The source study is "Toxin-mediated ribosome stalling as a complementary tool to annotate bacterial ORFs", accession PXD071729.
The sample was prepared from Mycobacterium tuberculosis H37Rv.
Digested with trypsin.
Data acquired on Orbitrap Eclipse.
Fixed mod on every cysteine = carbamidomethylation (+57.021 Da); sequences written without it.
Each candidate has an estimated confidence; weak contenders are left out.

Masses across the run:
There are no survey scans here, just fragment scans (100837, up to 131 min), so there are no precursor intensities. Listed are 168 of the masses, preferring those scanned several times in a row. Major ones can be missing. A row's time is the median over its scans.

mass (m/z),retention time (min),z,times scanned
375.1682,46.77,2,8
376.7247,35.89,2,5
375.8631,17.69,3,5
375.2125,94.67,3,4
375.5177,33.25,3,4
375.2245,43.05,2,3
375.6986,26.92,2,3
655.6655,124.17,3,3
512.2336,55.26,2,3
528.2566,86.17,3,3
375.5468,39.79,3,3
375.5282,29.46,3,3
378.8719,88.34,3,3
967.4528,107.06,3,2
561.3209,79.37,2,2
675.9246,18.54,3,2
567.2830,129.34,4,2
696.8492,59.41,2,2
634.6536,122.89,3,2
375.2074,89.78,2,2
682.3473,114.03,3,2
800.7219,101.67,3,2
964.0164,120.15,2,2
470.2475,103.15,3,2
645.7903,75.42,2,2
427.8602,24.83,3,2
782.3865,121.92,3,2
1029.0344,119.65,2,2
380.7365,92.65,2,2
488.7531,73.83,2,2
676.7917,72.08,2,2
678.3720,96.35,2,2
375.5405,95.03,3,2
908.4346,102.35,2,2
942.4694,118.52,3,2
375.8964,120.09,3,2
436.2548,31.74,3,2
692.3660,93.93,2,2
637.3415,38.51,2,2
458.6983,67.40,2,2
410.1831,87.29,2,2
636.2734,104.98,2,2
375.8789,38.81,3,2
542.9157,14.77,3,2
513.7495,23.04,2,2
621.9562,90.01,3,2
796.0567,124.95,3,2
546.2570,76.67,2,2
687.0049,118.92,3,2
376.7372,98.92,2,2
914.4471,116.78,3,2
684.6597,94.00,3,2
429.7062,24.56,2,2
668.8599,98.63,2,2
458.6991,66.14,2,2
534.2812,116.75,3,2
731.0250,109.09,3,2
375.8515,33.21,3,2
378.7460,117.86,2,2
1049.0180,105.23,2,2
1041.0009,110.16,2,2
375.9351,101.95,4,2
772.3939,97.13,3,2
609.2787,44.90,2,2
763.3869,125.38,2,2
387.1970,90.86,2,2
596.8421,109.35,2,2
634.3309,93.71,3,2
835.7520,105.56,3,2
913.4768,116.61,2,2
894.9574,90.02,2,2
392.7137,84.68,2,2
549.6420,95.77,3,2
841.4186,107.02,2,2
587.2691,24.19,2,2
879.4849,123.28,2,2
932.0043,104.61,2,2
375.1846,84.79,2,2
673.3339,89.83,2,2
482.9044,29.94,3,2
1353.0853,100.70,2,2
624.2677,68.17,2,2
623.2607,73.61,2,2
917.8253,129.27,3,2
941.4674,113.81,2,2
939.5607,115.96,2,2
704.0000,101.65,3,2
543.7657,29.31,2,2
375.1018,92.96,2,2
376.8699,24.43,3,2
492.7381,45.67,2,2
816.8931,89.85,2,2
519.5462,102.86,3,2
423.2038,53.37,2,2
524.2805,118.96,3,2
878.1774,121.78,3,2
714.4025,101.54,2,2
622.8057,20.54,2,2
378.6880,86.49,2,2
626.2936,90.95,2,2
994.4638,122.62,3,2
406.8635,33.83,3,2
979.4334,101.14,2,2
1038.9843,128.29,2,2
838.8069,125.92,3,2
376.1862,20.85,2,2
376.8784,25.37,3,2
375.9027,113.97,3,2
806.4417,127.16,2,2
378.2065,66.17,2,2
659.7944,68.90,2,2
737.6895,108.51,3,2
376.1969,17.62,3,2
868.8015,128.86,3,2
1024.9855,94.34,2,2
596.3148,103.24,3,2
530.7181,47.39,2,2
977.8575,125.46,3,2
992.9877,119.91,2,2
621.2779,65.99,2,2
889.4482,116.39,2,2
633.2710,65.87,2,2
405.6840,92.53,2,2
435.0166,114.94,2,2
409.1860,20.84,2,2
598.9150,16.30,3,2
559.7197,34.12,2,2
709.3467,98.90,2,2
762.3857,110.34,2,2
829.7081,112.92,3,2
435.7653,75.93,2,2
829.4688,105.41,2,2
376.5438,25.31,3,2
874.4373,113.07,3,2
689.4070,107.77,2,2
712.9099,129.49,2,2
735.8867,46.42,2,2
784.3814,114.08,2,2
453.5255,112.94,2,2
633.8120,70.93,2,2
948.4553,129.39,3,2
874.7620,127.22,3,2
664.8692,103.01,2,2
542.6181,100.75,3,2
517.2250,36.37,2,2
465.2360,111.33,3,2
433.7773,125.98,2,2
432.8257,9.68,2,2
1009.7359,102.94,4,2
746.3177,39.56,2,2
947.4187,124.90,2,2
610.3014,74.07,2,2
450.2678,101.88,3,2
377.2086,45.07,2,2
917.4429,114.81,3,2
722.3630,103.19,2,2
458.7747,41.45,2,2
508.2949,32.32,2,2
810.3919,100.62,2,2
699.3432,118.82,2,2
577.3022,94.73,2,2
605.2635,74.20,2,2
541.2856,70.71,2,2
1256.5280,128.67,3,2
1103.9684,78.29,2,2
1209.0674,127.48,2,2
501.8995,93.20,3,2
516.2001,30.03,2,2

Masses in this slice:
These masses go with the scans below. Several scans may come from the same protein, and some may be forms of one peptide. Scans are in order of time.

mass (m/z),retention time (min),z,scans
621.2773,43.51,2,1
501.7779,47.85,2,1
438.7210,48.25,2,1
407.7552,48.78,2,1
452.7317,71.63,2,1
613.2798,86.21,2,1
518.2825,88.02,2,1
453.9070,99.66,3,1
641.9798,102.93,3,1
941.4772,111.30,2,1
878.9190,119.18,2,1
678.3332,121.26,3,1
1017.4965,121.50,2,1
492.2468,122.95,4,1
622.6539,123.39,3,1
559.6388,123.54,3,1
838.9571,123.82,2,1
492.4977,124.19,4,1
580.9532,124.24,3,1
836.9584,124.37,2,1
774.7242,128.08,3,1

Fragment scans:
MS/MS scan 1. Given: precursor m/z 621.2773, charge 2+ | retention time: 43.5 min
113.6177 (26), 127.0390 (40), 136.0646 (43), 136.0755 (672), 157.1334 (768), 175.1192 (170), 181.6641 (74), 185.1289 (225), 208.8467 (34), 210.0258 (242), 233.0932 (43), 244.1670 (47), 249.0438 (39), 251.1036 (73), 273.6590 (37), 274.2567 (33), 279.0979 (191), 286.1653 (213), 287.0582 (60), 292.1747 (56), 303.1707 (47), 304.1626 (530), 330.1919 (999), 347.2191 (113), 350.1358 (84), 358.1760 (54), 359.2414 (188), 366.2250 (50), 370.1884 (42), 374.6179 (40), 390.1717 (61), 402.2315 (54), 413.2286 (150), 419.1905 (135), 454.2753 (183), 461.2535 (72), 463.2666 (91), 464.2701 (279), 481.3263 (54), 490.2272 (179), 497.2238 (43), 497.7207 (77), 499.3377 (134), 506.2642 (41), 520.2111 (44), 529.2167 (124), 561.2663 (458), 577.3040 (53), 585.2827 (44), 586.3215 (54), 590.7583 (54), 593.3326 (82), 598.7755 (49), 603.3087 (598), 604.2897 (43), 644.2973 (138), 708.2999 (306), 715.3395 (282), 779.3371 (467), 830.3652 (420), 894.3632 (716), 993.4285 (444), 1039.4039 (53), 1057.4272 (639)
Peak annotations:
ion	m/z
y1 +R	175.12
y2 +E	304.16
y3 +D	419.19
y4 +A	490.23
y5 +A	561.27
y6 +M[Oxidation]	708.30
y7 +A	779.34
y7(2+)	390.17
y8 +D	894.36
y9 +Y	1057.43
y9(2+)	529.22
b2 +AL	185.13
y6-CH4SO	644.30
y7-CH4SO	715.34
y7-CH4SO(2+)	358.18
y8-CH4SO	830.37
y9-CH4SO	993.43
y9-H2O(2+)	520.21
a2	157.13
internal YD-CO	251.10
internal YD	279.10
internal YDA	350.14
Y immonium	136.08
Peptide candidates:
  ALYDAM[Oxidation]AADER [secure, 99%]

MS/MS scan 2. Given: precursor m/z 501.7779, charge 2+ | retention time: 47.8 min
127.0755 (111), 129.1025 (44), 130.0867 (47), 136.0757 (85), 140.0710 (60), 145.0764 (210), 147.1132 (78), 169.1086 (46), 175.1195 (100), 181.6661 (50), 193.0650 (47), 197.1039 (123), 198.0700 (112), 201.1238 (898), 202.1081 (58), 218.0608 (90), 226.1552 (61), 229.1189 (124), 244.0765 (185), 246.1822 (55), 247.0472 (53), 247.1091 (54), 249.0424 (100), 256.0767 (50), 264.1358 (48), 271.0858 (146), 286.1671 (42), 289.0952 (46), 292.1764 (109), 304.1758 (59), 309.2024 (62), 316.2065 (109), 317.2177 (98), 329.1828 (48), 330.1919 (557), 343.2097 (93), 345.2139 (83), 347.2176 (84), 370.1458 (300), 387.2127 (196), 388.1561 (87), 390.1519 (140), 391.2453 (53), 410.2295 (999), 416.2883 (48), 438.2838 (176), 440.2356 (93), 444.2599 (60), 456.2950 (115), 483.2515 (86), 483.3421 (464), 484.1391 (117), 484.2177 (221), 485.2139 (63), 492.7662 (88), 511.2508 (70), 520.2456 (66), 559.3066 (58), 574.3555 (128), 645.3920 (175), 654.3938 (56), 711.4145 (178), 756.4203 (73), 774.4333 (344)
Peak annotations:
ion	m/z
y1 +K	147.11
y2 +V	246.18
y3 +A	317.22
y4 +V	416.29
y6 +GT	574.36
y7 +A	645.39
y8 +E	774.43
y9(2+) +I	444.26
b2 +DI	229.12
y1-H2O	129.10
y1-NH3	130.09
y8-H2O	756.42
a2	201.12
prec-H2O(2+)	492.77
internal AGTV	329.18
Peptide candidates:
  DIEAGTVAVK [secure, 99%]

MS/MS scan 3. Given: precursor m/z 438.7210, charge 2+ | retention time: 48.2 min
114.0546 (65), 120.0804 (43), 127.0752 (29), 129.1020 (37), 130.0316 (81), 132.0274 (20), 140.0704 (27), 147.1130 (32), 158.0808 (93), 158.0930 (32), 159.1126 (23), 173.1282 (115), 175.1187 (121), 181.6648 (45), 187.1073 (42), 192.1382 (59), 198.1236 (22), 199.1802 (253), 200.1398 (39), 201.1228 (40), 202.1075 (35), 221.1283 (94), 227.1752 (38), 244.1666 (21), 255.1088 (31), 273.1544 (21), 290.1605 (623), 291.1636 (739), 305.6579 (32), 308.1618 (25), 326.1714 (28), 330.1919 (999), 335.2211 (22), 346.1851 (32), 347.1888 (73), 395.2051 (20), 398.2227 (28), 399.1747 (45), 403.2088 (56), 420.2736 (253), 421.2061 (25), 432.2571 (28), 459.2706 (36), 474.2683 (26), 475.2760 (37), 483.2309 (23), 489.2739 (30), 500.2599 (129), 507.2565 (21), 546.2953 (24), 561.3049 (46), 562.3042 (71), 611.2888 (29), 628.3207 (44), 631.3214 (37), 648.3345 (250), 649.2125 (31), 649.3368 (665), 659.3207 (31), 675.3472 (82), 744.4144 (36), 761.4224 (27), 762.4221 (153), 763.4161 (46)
Peak annotations: none
Peptide candidates: unassigned

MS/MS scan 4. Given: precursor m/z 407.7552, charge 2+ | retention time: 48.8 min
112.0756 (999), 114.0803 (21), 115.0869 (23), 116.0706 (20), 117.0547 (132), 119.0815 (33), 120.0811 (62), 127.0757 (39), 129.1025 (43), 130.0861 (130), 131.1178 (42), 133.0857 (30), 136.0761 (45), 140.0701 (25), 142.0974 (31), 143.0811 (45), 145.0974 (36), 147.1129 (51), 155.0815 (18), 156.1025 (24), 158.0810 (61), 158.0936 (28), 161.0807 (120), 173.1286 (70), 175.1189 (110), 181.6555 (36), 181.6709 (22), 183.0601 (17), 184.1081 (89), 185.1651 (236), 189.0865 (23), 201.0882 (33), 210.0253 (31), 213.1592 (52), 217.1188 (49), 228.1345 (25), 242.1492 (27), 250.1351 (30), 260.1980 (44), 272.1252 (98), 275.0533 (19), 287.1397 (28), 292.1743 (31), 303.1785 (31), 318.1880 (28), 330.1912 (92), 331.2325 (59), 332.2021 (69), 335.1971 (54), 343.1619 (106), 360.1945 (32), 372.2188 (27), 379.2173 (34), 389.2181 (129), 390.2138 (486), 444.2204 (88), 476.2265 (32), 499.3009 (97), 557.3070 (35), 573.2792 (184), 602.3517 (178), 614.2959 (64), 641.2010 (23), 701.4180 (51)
Peak annotations:
ion	m/z
y1 +K	147.11
y2 +L	260.20
y3 +A	331.23
y6 +AAE	602.35
y7 +V	701.42
b2 +LV	213.16
y1-H2O	129.10
y1-NH3	130.09
a2	185.17
Peptide candidates:
  LVAAEALK [secure, 98%]

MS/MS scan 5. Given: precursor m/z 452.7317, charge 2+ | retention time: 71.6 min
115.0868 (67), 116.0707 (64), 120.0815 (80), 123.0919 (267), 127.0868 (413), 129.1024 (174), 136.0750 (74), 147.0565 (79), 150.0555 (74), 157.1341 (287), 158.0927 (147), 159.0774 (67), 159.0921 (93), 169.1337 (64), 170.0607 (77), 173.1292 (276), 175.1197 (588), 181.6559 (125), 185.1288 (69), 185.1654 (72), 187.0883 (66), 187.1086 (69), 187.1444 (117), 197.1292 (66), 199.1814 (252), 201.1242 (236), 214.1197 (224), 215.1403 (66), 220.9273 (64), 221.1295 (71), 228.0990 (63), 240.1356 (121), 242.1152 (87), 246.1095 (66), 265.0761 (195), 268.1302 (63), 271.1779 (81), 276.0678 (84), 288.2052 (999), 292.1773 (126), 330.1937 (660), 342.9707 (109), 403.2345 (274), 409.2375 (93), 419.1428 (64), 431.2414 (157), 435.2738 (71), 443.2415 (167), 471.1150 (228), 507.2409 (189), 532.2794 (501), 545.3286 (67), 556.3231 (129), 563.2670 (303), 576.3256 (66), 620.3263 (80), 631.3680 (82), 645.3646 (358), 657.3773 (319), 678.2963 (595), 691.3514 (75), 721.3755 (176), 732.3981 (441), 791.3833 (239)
Peak annotations:
ion	m/z
y1 +R	175.12
y3 +VE	403.23
y4 +C	563.27
y5 +D	678.30
y6 +L	791.38
y1-NH3	158.09
a2	199.18
Peptide candidates:
  LLDCVER [secure, 99%]

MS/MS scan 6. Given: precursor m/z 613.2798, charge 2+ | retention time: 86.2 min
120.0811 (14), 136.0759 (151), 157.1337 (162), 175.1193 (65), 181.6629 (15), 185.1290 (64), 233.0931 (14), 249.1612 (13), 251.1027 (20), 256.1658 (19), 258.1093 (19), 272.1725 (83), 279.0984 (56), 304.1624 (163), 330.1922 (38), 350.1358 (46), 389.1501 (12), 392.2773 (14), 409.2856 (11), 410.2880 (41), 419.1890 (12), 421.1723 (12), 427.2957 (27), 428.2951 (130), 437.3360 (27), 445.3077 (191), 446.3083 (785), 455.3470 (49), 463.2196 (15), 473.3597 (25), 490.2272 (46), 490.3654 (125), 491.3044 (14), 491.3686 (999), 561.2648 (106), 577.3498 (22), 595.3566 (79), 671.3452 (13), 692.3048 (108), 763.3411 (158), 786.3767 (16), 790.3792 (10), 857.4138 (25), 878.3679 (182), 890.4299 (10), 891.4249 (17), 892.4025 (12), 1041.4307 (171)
Compared with scan 1, this peptide measures about 15.99 Da lighter. Recurring here: that scan's b2, y1, y2, y3, y4 and y5. Shifted by that mass: that scan's y6 to 692.30, y7 to 763.34, y8 to 878.37, y9 to 1041.43.
Peak annotations:
ion	m/z
y1 +R	175.12
y2 +E	304.16
y3 +D	419.19
y4 +A	490.23
y5 +A	561.26
y6 +M	692.30
y7 +A	763.34
y8 +D	878.37
y9 +Y	1041.43
b2 +AL	185.13
b4 +YD	463.22
a2	157.13
internal AAD	258.11
internal YDA	350.14
internal DAMA	389.15
Y immonium	136.08
Peptide candidates:
  ALYDAMAADER [secure, 99%]

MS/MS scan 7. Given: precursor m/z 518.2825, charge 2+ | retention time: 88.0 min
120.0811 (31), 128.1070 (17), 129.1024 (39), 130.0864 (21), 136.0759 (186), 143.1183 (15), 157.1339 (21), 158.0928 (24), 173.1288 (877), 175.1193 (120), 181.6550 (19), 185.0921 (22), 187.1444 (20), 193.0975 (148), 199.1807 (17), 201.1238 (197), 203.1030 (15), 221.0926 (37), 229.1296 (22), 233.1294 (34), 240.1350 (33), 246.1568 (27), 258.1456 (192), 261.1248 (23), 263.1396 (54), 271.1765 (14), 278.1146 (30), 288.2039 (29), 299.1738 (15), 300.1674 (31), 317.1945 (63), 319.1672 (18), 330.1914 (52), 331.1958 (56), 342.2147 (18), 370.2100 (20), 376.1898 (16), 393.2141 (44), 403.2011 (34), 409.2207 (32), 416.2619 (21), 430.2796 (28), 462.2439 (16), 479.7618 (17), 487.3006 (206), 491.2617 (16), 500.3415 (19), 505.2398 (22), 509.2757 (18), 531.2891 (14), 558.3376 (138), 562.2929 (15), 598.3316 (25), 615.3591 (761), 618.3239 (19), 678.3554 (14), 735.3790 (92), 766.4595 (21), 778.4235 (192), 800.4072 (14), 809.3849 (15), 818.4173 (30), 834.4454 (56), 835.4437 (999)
Peak annotations:
ion	m/z
y1 +R	175.12
y2 +A	246.16
y3 +A	317.19
y4 +L	430.28
y5 +G	487.30
y6 +A	558.34
y7 +G	615.36
y8 +Y	778.42
y9 +G	835.44
b2 +SL	201.12
b3 +G	258.15
y1-NH3	158.09
y2-NH3	229.13
y3-NH3	300.17
y7-NH3	598.33
y9-NH3	818.42
b3-H2O	240.14
b4-H2O	403.20
a2	173.13
prec-H2O(2+)	509.28
internal GY-CO	193.10
internal GY	221.09
internal GYG	278.11
internal GAGL	299.17
Y immonium	136.08
Peptide candidates:
  SLGYGAGLAAR [secure, 99%]

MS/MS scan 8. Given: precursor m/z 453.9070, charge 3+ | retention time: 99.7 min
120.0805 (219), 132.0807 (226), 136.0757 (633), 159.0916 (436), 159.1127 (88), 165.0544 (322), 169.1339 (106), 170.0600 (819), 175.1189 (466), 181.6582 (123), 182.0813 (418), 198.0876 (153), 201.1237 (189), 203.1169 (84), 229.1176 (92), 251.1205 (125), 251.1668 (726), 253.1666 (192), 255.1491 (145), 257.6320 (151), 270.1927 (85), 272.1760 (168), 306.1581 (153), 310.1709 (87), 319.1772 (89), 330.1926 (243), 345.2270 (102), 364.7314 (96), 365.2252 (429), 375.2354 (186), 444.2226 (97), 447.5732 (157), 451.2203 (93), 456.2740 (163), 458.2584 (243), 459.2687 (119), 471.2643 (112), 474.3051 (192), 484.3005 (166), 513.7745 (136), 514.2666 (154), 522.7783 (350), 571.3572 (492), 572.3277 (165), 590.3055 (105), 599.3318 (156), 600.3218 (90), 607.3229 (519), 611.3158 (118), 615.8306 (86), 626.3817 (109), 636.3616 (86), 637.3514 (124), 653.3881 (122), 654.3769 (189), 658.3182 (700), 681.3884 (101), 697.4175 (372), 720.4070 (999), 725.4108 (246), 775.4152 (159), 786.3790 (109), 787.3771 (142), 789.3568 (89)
Peak annotations:
ion	m/z
y1 +R	175.12
y3 +TV	375.24
y4 +V	474.31
y5 +P	571.36
b4	444.22
b6 +VD	658.32
b7 +M	789.36
y9-H2O(2+)	514.27
Peptide candidates:
  TRGEVDMPVTVR [secure, 99%]

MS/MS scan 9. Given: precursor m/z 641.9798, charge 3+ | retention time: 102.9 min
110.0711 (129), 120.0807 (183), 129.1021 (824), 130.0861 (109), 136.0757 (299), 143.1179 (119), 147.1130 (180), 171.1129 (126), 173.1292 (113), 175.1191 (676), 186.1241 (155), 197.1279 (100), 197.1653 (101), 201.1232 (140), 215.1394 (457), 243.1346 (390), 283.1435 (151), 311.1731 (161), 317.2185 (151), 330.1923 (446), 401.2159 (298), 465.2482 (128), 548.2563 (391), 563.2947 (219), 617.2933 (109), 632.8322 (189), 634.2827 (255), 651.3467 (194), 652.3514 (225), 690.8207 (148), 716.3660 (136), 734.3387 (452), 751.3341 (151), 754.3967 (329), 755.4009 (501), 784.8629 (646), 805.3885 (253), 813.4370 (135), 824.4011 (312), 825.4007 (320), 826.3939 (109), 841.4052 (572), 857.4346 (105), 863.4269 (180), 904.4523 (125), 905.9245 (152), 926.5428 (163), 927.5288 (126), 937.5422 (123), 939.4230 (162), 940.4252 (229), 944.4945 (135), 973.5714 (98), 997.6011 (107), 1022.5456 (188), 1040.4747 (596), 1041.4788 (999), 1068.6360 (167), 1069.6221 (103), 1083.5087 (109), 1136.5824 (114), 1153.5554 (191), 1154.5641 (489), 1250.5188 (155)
Peak annotations:
ion	m/z
y1 +R	175.12
y4 +PQY	563.29
y8(2+)	548.26
y10(2+) +GD	634.28
y11(2+) +L	690.82
y12(2+) +S	734.34
y13(2+) +T	784.86
y14(2+) +I	841.41
y15(2+) +E	905.92
b2 +LE	243.13
y10-NH3	1250.52
a2	215.14
Y immonium	136.08
Peptide candidates:
  LEITSLGDESCRPQYR [secure, 99%]

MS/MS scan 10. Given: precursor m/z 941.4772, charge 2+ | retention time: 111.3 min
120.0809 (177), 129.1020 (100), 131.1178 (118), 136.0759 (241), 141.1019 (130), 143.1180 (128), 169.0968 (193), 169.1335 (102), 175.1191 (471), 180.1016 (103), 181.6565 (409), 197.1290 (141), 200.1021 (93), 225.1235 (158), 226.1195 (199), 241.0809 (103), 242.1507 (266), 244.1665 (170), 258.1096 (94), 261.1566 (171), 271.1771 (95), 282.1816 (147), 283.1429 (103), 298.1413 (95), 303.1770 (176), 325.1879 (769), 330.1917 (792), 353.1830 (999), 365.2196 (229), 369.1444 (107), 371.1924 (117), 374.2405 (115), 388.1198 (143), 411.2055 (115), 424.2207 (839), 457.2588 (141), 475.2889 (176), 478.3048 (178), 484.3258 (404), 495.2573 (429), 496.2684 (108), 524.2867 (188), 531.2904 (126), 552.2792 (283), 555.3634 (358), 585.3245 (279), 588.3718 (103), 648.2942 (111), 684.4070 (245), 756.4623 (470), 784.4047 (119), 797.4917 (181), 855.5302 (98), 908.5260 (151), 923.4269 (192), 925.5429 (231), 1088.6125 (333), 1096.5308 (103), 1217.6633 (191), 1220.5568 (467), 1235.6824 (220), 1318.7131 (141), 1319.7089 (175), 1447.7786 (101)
Peak annotations:
ion	m/z
y1 +R	175.12
y4 +PVL	484.33
y5 +A	555.36
y6 +E	684.41
y7 +L	797.49
y8 +Q	925.54
y9 +Y	1088.61
y10 +F	1235.68
b2 +IQ	242.15
b3 +E	371.19
y2-NH3	271.18
y8-NH3	908.53
y10-H2O	1217.66
y11-CH4SO	1318.71
b2-NH3	225.12
b3-H2O	353.18
internal EAP	298.14
internal FYQL	552.28
F immonium	120.08
Y immonium	136.08
y11-CH4SO+i	1319.71
Peptide candidates:
  IQEEM[Oxidation]FYQLEAPVLR [secure, 99%]

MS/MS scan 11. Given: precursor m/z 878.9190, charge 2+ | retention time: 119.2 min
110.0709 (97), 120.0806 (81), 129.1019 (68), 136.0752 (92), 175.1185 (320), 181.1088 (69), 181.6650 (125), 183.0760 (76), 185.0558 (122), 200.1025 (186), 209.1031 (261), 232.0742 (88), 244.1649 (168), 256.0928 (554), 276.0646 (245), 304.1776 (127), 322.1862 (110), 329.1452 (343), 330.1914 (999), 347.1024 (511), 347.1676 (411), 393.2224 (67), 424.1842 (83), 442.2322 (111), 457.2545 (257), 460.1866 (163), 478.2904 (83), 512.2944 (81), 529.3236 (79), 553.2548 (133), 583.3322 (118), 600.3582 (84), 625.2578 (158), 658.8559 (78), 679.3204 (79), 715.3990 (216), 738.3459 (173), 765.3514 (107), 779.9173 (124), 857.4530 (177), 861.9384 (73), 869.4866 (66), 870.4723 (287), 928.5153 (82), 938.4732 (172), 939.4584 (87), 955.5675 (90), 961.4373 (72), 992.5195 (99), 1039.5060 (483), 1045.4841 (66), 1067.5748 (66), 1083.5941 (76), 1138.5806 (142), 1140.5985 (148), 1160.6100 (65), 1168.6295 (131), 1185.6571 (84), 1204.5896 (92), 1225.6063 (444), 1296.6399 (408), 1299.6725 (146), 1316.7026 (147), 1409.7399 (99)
Peak annotations:
ion	m/z
y1 +R	175.12
y3 +GD	347.17
y5 +YD	625.26
y6 +I	738.35
y9 +TSL	1039.51
y10 +V	1138.58
y11 +S	1225.61
y12 +A	1296.64
y13 +L	1409.74
b2 +DC	276.06
b3 +A	347.10
b4 +L	460.19
Y immonium	136.08
Peptide candidates:
  DCALASVTSLIYDGDR selected as M+1 [probable, 90%]
Looks chimeric with: AQEIMTELEIAPTRR, 2+, precursor 879.46. Ions: b2 200.10, b3 329.15, b4 442.23, y4 529.32, y5 600.36, y8 955.57, b9 1045.48, y10 1185.66, y11 1316.70

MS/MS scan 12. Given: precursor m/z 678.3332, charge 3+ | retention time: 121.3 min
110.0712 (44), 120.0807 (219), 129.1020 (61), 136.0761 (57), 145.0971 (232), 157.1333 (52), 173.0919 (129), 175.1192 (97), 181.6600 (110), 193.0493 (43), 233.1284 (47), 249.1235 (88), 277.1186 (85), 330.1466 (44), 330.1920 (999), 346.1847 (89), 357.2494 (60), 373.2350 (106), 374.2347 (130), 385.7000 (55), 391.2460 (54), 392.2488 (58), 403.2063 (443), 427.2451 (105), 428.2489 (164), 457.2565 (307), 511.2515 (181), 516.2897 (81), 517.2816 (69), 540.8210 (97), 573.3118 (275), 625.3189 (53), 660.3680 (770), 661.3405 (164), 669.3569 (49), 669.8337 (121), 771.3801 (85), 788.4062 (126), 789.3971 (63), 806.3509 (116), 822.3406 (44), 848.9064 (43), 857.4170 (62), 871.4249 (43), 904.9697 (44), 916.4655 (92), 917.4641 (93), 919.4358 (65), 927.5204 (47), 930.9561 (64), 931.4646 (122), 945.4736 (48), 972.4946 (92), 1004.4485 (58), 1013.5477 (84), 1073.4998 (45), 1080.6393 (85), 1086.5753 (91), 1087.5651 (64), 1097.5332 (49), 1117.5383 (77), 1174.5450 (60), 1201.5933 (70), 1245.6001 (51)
Peak annotations:
ion	m/z
y1 +R	175.12
y4 +GGG	346.18
y5 +G	403.21
y6 +I	516.29
y7 +G	573.31
y9 +QS	788.41
y11 +GA	916.47
y13 +GL	1086.58
y14 +D	1201.59
y15(2+) +H	669.83
y18(2+) +EFV	857.42
y19(2+) +F	930.96
b2 +TA	173.09
b9	1004.45
b10 +L	1117.54
b11 +G	1174.55
b12 +A	1245.60
y9-NH3	771.38
y9-H2O(2+)	385.70
y18-NH3(2+)	848.91
a2	145.10
H immonium	110.07
F immonium	120.08
y11+i	917.46
y19(2+)+i	931.46
Peptide candidates:
  TAFEFVHDGLGAQSGIGGGGR [secure, 99%]

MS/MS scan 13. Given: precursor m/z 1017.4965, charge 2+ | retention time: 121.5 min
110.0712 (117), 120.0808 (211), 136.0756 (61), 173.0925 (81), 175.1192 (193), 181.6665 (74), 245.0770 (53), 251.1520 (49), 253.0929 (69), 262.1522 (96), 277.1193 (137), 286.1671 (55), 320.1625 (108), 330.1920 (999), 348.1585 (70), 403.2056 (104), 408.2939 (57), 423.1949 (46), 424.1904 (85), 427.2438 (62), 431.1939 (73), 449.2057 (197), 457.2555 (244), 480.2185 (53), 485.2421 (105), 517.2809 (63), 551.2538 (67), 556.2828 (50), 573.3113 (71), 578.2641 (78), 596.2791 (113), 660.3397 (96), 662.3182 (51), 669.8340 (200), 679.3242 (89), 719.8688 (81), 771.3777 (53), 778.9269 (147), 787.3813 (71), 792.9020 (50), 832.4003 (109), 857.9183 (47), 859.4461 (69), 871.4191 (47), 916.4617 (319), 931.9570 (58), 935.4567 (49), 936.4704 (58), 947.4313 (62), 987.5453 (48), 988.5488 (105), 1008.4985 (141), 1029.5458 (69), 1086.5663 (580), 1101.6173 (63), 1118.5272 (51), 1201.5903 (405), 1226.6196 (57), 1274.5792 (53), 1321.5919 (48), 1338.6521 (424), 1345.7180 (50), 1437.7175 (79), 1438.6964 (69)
Peak annotations:
ion	m/z
y1 +R	175.12
y5	403.21
y7 +GI	573.31
y8 +S	660.34
y10 +AQ	859.45
y11 +G	916.46
y12 +L	1029.55
y13 +G	1086.57
y14 +D	1201.59
y15 +H	1338.65
y15(2+)	669.83
y16 +V	1437.72
y17(2+) +F	792.90
b2 +TA	173.09
b3 +F	320.16
b4 +E	449.21
b5 +F	596.28
b7 +VH	832.40
b8 +D	947.43
y7-NH3	556.28
y9-NH3	771.38
b4-H2O	431.19
b5-H2O	578.26
prec-NH3(2+)	1008.50
internal HD	253.09
internal FE	277.12
internal AFE	348.16
internal FEF	424.19
H immonium	110.07
F immonium	120.08
Peptide candidates:
  TAFEFVHDGLGAQSGIGGGGR selected as M+1 [secure, 99%]

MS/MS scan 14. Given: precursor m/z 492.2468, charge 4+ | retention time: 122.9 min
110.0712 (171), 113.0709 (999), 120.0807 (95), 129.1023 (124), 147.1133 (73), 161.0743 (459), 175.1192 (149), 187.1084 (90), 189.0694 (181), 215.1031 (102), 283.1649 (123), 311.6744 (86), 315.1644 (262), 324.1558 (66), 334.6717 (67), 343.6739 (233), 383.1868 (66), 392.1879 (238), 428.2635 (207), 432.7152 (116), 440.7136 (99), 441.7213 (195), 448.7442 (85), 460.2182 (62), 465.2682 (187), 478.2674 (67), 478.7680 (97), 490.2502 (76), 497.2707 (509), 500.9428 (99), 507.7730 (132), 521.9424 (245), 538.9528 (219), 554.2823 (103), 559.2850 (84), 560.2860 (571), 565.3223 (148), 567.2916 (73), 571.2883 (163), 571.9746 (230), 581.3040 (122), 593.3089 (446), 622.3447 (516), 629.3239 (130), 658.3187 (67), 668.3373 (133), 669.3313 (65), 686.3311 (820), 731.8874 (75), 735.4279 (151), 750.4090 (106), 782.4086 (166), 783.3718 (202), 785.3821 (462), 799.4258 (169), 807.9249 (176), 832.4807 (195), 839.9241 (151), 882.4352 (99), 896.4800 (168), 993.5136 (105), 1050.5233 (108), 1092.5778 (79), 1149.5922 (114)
Peak annotations:
ion	m/z
y1 +R	175.12
y5	629.32
y5(2+)	315.16
y6(2+) +G	343.67
y7 +I	799.43
y8 +P	896.48
y8(2+)	448.74
y9(2+) +P	497.27
y13(2+)	731.89
y14(2+) +T	782.41
y14(3+)	521.94
y15(2+) +D	839.92
y15(3+)	560.29
y16(3+) +V	593.31
b2 +GM	189.07
b13(2+)	669.33
y4-CH4SO	428.26
y5-CH4SO	565.32
y5-CH4SO(2+)	283.16
y6-CH4SO	622.34
y6-CH4SO(2+)	311.67
y7-CH4SO	735.43
y8-CH4SO	832.48
y9-CH4SO(2+)	465.27
y14-CH4SO(2+)	750.41
y15-CH4SO(2+)	807.92
a2	161.07
internal VD-CO	187.11
internal VD	215.10
internal PEP	324.16
internal DTSR	460.22
H immonium	110.07
Peptide candidates:
  GMVDTSRPEPPIGHAM[Oxidation]VR [secure, 99%]

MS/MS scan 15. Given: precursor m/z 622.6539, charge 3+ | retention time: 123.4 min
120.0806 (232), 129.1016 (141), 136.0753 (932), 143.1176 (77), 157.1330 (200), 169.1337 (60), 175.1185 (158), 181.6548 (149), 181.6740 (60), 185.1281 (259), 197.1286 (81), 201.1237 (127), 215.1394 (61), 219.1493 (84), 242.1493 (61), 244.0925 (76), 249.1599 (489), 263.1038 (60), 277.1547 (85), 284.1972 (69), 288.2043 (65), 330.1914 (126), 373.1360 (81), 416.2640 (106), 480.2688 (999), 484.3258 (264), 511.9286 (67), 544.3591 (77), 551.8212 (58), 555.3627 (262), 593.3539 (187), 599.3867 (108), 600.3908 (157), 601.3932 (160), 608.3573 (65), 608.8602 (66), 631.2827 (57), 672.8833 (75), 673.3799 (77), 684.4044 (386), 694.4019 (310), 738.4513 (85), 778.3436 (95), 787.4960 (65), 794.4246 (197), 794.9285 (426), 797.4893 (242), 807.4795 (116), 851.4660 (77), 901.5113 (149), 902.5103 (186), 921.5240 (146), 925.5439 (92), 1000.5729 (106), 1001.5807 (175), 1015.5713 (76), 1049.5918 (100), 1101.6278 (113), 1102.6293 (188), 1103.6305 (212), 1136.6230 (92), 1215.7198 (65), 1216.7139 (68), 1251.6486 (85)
Against scan 10, the neutral mass is about 16.00 Da lighter. The peaks in common include scan 10's b2, y1, y4, y5, y6, y7 and y8.
Peak annotations:
ion	m/z
y1 +R	175.12
y2 +L	288.20
y4 +PV	484.33
y5 +A	555.36
y6 +E	684.40
y7 +L	797.49
y8 +Q	925.54
b2 +IQ	242.15
b5 +EEM	631.28
b6 +F	778.34
F immonium	120.08
Y immonium	136.08
Peptide candidates:
  IQEEMFYQLEAPVLR [secure, 99%]
Looks chimeric with: LAVFDADSGANLTIPHRA, 3+, precursor 623.33. Ions: b2 185.13, b3 284.20, y4 480.27, y5 593.35, y6 694.40, y7 807.48, y8 921.52, y10 1049.59, y11 1136.62, y12 1251.65

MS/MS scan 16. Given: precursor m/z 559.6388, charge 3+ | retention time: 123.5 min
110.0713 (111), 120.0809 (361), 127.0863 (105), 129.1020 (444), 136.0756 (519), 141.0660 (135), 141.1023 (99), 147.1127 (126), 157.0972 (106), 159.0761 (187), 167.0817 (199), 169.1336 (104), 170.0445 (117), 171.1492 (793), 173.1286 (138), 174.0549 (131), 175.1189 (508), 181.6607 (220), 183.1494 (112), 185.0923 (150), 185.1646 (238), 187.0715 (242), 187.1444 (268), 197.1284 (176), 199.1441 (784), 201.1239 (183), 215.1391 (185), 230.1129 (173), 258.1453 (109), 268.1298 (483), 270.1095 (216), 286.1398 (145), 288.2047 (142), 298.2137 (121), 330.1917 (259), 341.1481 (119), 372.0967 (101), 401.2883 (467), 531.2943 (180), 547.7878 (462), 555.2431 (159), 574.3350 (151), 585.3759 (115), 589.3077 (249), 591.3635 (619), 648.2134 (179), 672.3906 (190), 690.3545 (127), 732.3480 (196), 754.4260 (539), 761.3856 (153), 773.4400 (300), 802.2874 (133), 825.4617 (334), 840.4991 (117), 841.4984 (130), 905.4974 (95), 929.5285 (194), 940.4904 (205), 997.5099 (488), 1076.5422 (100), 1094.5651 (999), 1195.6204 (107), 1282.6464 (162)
Peak annotations:
ion	m/z
y1 +R	175.12
y2 +L	288.20
y3 +L	401.29
y4 +W[Trp->Kynurenin]	591.36
y5 +Y	754.43
y6 +A	825.46
y7 +D	940.49
y8 +G	997.51
y9 +P	1094.57
y9(2+)	547.79
y10 +T	1195.62
y11 +S	1282.65
y12(2+) +P	690.35
b2 +VV	199.14
b3 +V	298.21
y4-NH3	574.34
y10-H2O(2+)	589.31
a2	171.15
internal PS-CO	157.10
internal DA-CO	159.08
internal PS-H2O	167.08
internal VP-CO	169.13
internal PS	185.09
internal DA	187.07
internal VP	197.13
internal PST-H2O	268.13
internal PGD	270.11
internal PST	286.14
internal PGDA	341.15
internal PSTPGD	555.24
Y immonium	136.08
Peptide candidates:
  VVVPSTPGDAYW[Trp->Kynurenin]LLR [probable, 90%]

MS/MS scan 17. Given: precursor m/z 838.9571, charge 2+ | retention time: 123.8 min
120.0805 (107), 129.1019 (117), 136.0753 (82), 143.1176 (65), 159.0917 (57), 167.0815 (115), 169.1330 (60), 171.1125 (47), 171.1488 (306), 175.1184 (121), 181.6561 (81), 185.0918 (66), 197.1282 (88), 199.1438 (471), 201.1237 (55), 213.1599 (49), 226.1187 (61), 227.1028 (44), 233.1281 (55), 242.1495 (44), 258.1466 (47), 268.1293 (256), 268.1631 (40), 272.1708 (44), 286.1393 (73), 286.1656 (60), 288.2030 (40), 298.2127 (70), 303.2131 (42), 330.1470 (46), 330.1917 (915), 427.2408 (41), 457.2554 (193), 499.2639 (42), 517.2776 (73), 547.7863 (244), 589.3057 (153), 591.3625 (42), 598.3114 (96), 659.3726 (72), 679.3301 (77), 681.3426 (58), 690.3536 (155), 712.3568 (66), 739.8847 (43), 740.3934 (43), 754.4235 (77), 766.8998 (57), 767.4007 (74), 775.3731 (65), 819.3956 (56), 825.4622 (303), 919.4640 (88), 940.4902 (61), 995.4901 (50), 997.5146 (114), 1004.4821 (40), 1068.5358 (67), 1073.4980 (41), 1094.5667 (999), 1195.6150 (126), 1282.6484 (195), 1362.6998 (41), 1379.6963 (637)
The same neutral mass as scan 16, in a different charge state and at about the same time. The peaks in common include scan 16's y6, y7, y8, y9, y9(2+), y10, y11 and y12(2+).
Peak annotations:
ion	m/z
y1 +R	175.12
y2 +L	288.20
y4 +W[Trp->Kynurenin]L	591.36
y5 +Y	754.42
y6 +A	825.46
y7 +D	940.49
y8 +G	997.51
y8(2+)	499.26
y9 +P	1094.57
y9(2+)	547.79
y10 +T	1195.62
y10(2+)	598.31
y11 +S	1282.65
y12 +P	1379.70
y12(2+)	690.35
y13(2+) +V	739.88
b2 +VV	199.14
b3 +V	298.21
y10-H2O(2+)	589.31
y12-H2O(2+)	681.34
b11-H2O	1068.54
a2	171.15
internal PS-H2O	167.08
internal VP-CO	169.13
internal PS	185.09
internal VP	197.13
internal PST-H2O	268.13
internal PST	286.14
Y immonium	136.08
W immonium	159.09
Peptide candidates:
  VVVPSTPGDAYW[Trp->Kynurenin]LLR [probable, 90%]

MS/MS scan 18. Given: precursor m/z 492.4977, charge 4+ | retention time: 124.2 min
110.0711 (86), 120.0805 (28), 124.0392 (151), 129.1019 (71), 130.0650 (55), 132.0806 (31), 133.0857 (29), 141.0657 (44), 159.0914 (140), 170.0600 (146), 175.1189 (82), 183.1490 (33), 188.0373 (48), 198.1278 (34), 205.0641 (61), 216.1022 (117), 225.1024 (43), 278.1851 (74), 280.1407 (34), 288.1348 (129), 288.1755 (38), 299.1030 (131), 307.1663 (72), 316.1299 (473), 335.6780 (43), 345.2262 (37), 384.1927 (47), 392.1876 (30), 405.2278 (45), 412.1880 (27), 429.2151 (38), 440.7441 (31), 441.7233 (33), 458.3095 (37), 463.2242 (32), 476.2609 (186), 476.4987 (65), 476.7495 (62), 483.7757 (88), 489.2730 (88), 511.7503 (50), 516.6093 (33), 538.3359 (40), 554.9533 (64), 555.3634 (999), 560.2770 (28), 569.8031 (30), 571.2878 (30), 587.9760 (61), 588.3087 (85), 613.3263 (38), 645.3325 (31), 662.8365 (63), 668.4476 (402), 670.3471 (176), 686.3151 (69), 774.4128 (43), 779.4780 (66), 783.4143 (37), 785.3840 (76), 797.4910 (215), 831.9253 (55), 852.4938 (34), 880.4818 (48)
Peak annotations:
ion	m/z
y1 +R	175.12
y3 +MV	405.23
y4 +A	476.26
y5 +H	613.33
y5(2+)	307.17
y6 +G	670.35
y6(2+)	335.68
y8 +PI	880.48
y8(2+)	440.74
y9(2+) +P	489.27
y14(2+)	774.41
y14(3+)	516.61
y15(2+) +D	831.93
y15(3+)	554.95
y16(3+) +V	587.98
b2 +GM[Oxidation]	205.06
b2-CH4SO	141.07
H immonium	110.07
y16(3+)+i	588.31
Peptide candidates:
  GM[Oxidation]VDTSRPEPPIGHAMVR selected as M+1 [secure, 99%]

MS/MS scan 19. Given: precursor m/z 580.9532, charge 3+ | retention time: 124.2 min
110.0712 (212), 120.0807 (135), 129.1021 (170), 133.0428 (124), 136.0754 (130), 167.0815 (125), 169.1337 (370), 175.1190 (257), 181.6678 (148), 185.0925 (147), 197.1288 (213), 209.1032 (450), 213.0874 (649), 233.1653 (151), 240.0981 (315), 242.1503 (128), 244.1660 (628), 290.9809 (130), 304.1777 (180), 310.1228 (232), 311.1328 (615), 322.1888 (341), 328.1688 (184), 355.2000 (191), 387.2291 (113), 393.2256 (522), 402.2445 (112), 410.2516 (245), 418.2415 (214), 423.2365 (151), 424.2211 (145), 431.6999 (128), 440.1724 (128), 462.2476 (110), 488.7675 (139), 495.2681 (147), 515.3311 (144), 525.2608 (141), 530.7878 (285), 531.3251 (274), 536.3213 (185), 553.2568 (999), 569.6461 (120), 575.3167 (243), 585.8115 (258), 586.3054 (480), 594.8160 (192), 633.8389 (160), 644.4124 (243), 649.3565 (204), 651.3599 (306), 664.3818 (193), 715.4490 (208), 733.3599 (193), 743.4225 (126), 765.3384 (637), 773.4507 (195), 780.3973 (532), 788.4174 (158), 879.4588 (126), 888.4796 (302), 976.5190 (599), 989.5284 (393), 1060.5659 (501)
Peak annotations:
ion	m/z
y2 +PK	244.17
y5 +YLE	649.36
y6 +M	780.40
y7 +V	879.46
y8 +P	976.52
y8(2+)	488.77
b2 +HA	209.10
b3 +I	322.19
b4 +A	393.23
b5 +C	553.26
b7 +PD	765.34
b8(2+) +P	431.70
y1-H2O	129.10
y3-H2O	355.20
b3-H2O	304.18
a5	525.26
internal PVM	328.17
internal PVMYLE	733.36
H immonium	110.07
C(cam) immonium	133.04
Y immonium	136.08
Peptide candidates:
  HAIACPDPVMYLEPK [secure, 99%]
Looks chimeric with: QQALLQATDELIKDR, 3+, precursor 581.32. Ions: y1 175.12, y3 418.24, y4 531.33, y5 644.41, y6 773.45, y7 888.48, y8 989.53, y9 1060.57

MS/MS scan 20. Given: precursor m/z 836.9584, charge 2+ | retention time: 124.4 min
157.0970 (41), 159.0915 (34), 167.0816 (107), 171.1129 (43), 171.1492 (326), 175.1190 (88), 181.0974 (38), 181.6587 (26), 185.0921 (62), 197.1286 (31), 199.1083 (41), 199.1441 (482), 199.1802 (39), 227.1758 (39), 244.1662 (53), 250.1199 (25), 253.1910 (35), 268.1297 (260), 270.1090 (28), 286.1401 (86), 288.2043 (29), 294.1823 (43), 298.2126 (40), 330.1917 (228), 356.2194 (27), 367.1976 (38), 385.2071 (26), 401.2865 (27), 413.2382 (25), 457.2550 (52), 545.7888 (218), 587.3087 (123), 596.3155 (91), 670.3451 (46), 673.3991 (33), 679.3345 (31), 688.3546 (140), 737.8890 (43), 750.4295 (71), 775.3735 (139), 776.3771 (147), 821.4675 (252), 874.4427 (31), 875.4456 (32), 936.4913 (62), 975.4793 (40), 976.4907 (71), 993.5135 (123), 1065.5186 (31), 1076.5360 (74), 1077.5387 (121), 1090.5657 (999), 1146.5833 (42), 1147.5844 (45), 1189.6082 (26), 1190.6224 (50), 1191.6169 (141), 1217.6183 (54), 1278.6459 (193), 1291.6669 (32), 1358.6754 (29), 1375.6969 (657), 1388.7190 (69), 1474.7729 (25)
Compared with scan 16, this peptide measures about 3.99 Da lighter. Recurring here: scan 16's b2, b3, y1, y2 and y3. Moved by the same mass: that scan's y5 to 750.43, y6 to 821.47, y7 to 936.49, y8 to 993.51, y9 to 1090.57.
Peak annotations:
ion	m/z
y1 +R	175.12
y2 +L	288.20
y3 +L	401.29
y5 +YW	750.43
y6 +A	821.47
y7 +D	936.49
y8 +G	993.51
y9 +P	1090.57
y9(2+)	545.79
y10 +T	1191.62
y10(2+)	596.32
y11 +S	1278.65
y12 +P	1375.70
y12(2+)	688.35
y13 +V	1474.77
y13(2+)	737.89
b2 +VV	199.14
b3 +V	298.21
y8-NH3	976.49
y10-H2O(2+)	587.31
y12-NH3	1358.68
a2	171.15
internal PS-CO	157.10
internal PS-H2O	167.08
internal TP-CO	171.11
internal TP-H2O	181.10
internal PS	185.09
internal VP	197.13
internal TP	199.11
internal LL-CO	199.18
internal LL	227.18
internal PST-H2O	268.13
internal PGD	270.11
internal PST	286.14
internal VPST	385.21
W immonium	159.09
Peptide candidates:
  VVVPSTPGDAYWLLR [secure, 99%]

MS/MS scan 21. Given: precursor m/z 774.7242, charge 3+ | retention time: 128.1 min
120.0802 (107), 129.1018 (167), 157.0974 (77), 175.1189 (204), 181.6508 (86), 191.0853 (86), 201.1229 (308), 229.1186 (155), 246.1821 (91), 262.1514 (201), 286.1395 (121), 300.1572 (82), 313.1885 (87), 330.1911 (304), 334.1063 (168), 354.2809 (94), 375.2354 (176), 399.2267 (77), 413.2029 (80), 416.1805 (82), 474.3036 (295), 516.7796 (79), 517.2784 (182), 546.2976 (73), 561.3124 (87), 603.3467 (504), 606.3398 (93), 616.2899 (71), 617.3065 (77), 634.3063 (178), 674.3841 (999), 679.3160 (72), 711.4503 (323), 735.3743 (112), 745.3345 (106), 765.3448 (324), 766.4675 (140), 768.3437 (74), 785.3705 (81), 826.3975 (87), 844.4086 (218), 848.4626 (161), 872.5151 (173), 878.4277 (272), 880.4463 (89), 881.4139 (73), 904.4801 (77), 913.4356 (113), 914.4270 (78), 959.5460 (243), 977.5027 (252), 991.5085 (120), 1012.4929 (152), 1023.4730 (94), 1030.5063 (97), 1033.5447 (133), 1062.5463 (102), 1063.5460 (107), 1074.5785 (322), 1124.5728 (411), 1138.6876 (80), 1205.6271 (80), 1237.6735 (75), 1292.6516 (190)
Peak annotations:
ion	m/z
y1 +R	175.12
y2 +S	262.15
y3 +I	375.24
y4 +V	474.30
y5 +E	603.35
y6 +A	674.38
y8 +VV	872.52
y9 +S	959.55
y10 +D	1074.58
y11 +M	1205.63
y12 +S	1292.65
b2 +DL	229.12
b7	745.33
b8 +V	844.41
b10 +SV	1030.51
b4-H2O	413.20
b8-H2O	826.40
b9-H2O	913.44
b10-H2O	1012.49
a2	201.12
internal VAE	300.16
internal SMD	334.11
internal VVAE	399.23
internal TGEQ	416.18
Peptide candidates:
  DLTTGEQVSVSMDSVVAEVISR [secure, 99%]

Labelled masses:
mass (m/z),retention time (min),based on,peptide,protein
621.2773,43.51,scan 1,ALYDAM[Oxidation]AADER,bkdB
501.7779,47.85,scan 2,DIEAGTVAVK,hisS
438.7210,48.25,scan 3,not assigned,-
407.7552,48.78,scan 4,LVAAEALK,devS
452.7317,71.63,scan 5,LLDCVER,bkdB
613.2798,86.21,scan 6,ALYDAMAADER,bkdB
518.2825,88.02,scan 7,SLGYGAGLAAR,bkdB
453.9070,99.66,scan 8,TRGEVDMPVTVR,bkdB
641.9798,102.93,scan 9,LEITSLGDESCRPQYR,hisS
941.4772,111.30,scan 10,IQEEM[Oxidation]FYQLEAPVLR,bkdB
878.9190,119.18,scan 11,DCALASVTSLIYDGDR selected as M+1,Rv0525 (or a close relative)
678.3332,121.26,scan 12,TAFEFVHDGLGAQSGIGGGGR,hisS
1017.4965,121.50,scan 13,TAFEFVHDGLGAQSGIGGGGR selected as M+1,hisS
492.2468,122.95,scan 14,GMVDTSRPEPPIGHAM[Oxidation]VR,bkdB
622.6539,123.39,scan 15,IQEEMFYQLEAPVLR,bkdB
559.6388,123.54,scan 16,VVVPSTPGDAYW[Trp->Kynurenin]LLR,bkdB
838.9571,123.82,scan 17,VVVPSTPGDAYW[Trp->Kynurenin]LLR,bkdB
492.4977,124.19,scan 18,GM[Oxidation]VDTSRPEPPIGHAMVR selected as M+1,bkdB
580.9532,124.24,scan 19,HAIACPDPVMYLEPK,bkdB
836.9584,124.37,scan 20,VVVPSTPGDAYWLLR,bkdB
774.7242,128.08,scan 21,DLTTGEQVSVSMDSVVAEVISR,hisS

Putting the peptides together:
- Scans 1, 5, 6, 7, 8, 10, 14, 15, 16, 17, 18, 19 and 20: 8 peptides of 3-methyl-2-oxobutanoate dehydrogenase subunit beta (bkdB, P9WIS1). These scans cover residues 35-45, 127-138, 167-196, 203-220, 288-313 and 337-343 of its 348 residues.
- Scans 2, 9, 12, 13 and 21: 4 peptides of Histidine--tRNA ligase (hisS, P9WFV5). These scans cover residues 165-180, 267-287 and 389-420 of its 423 residues.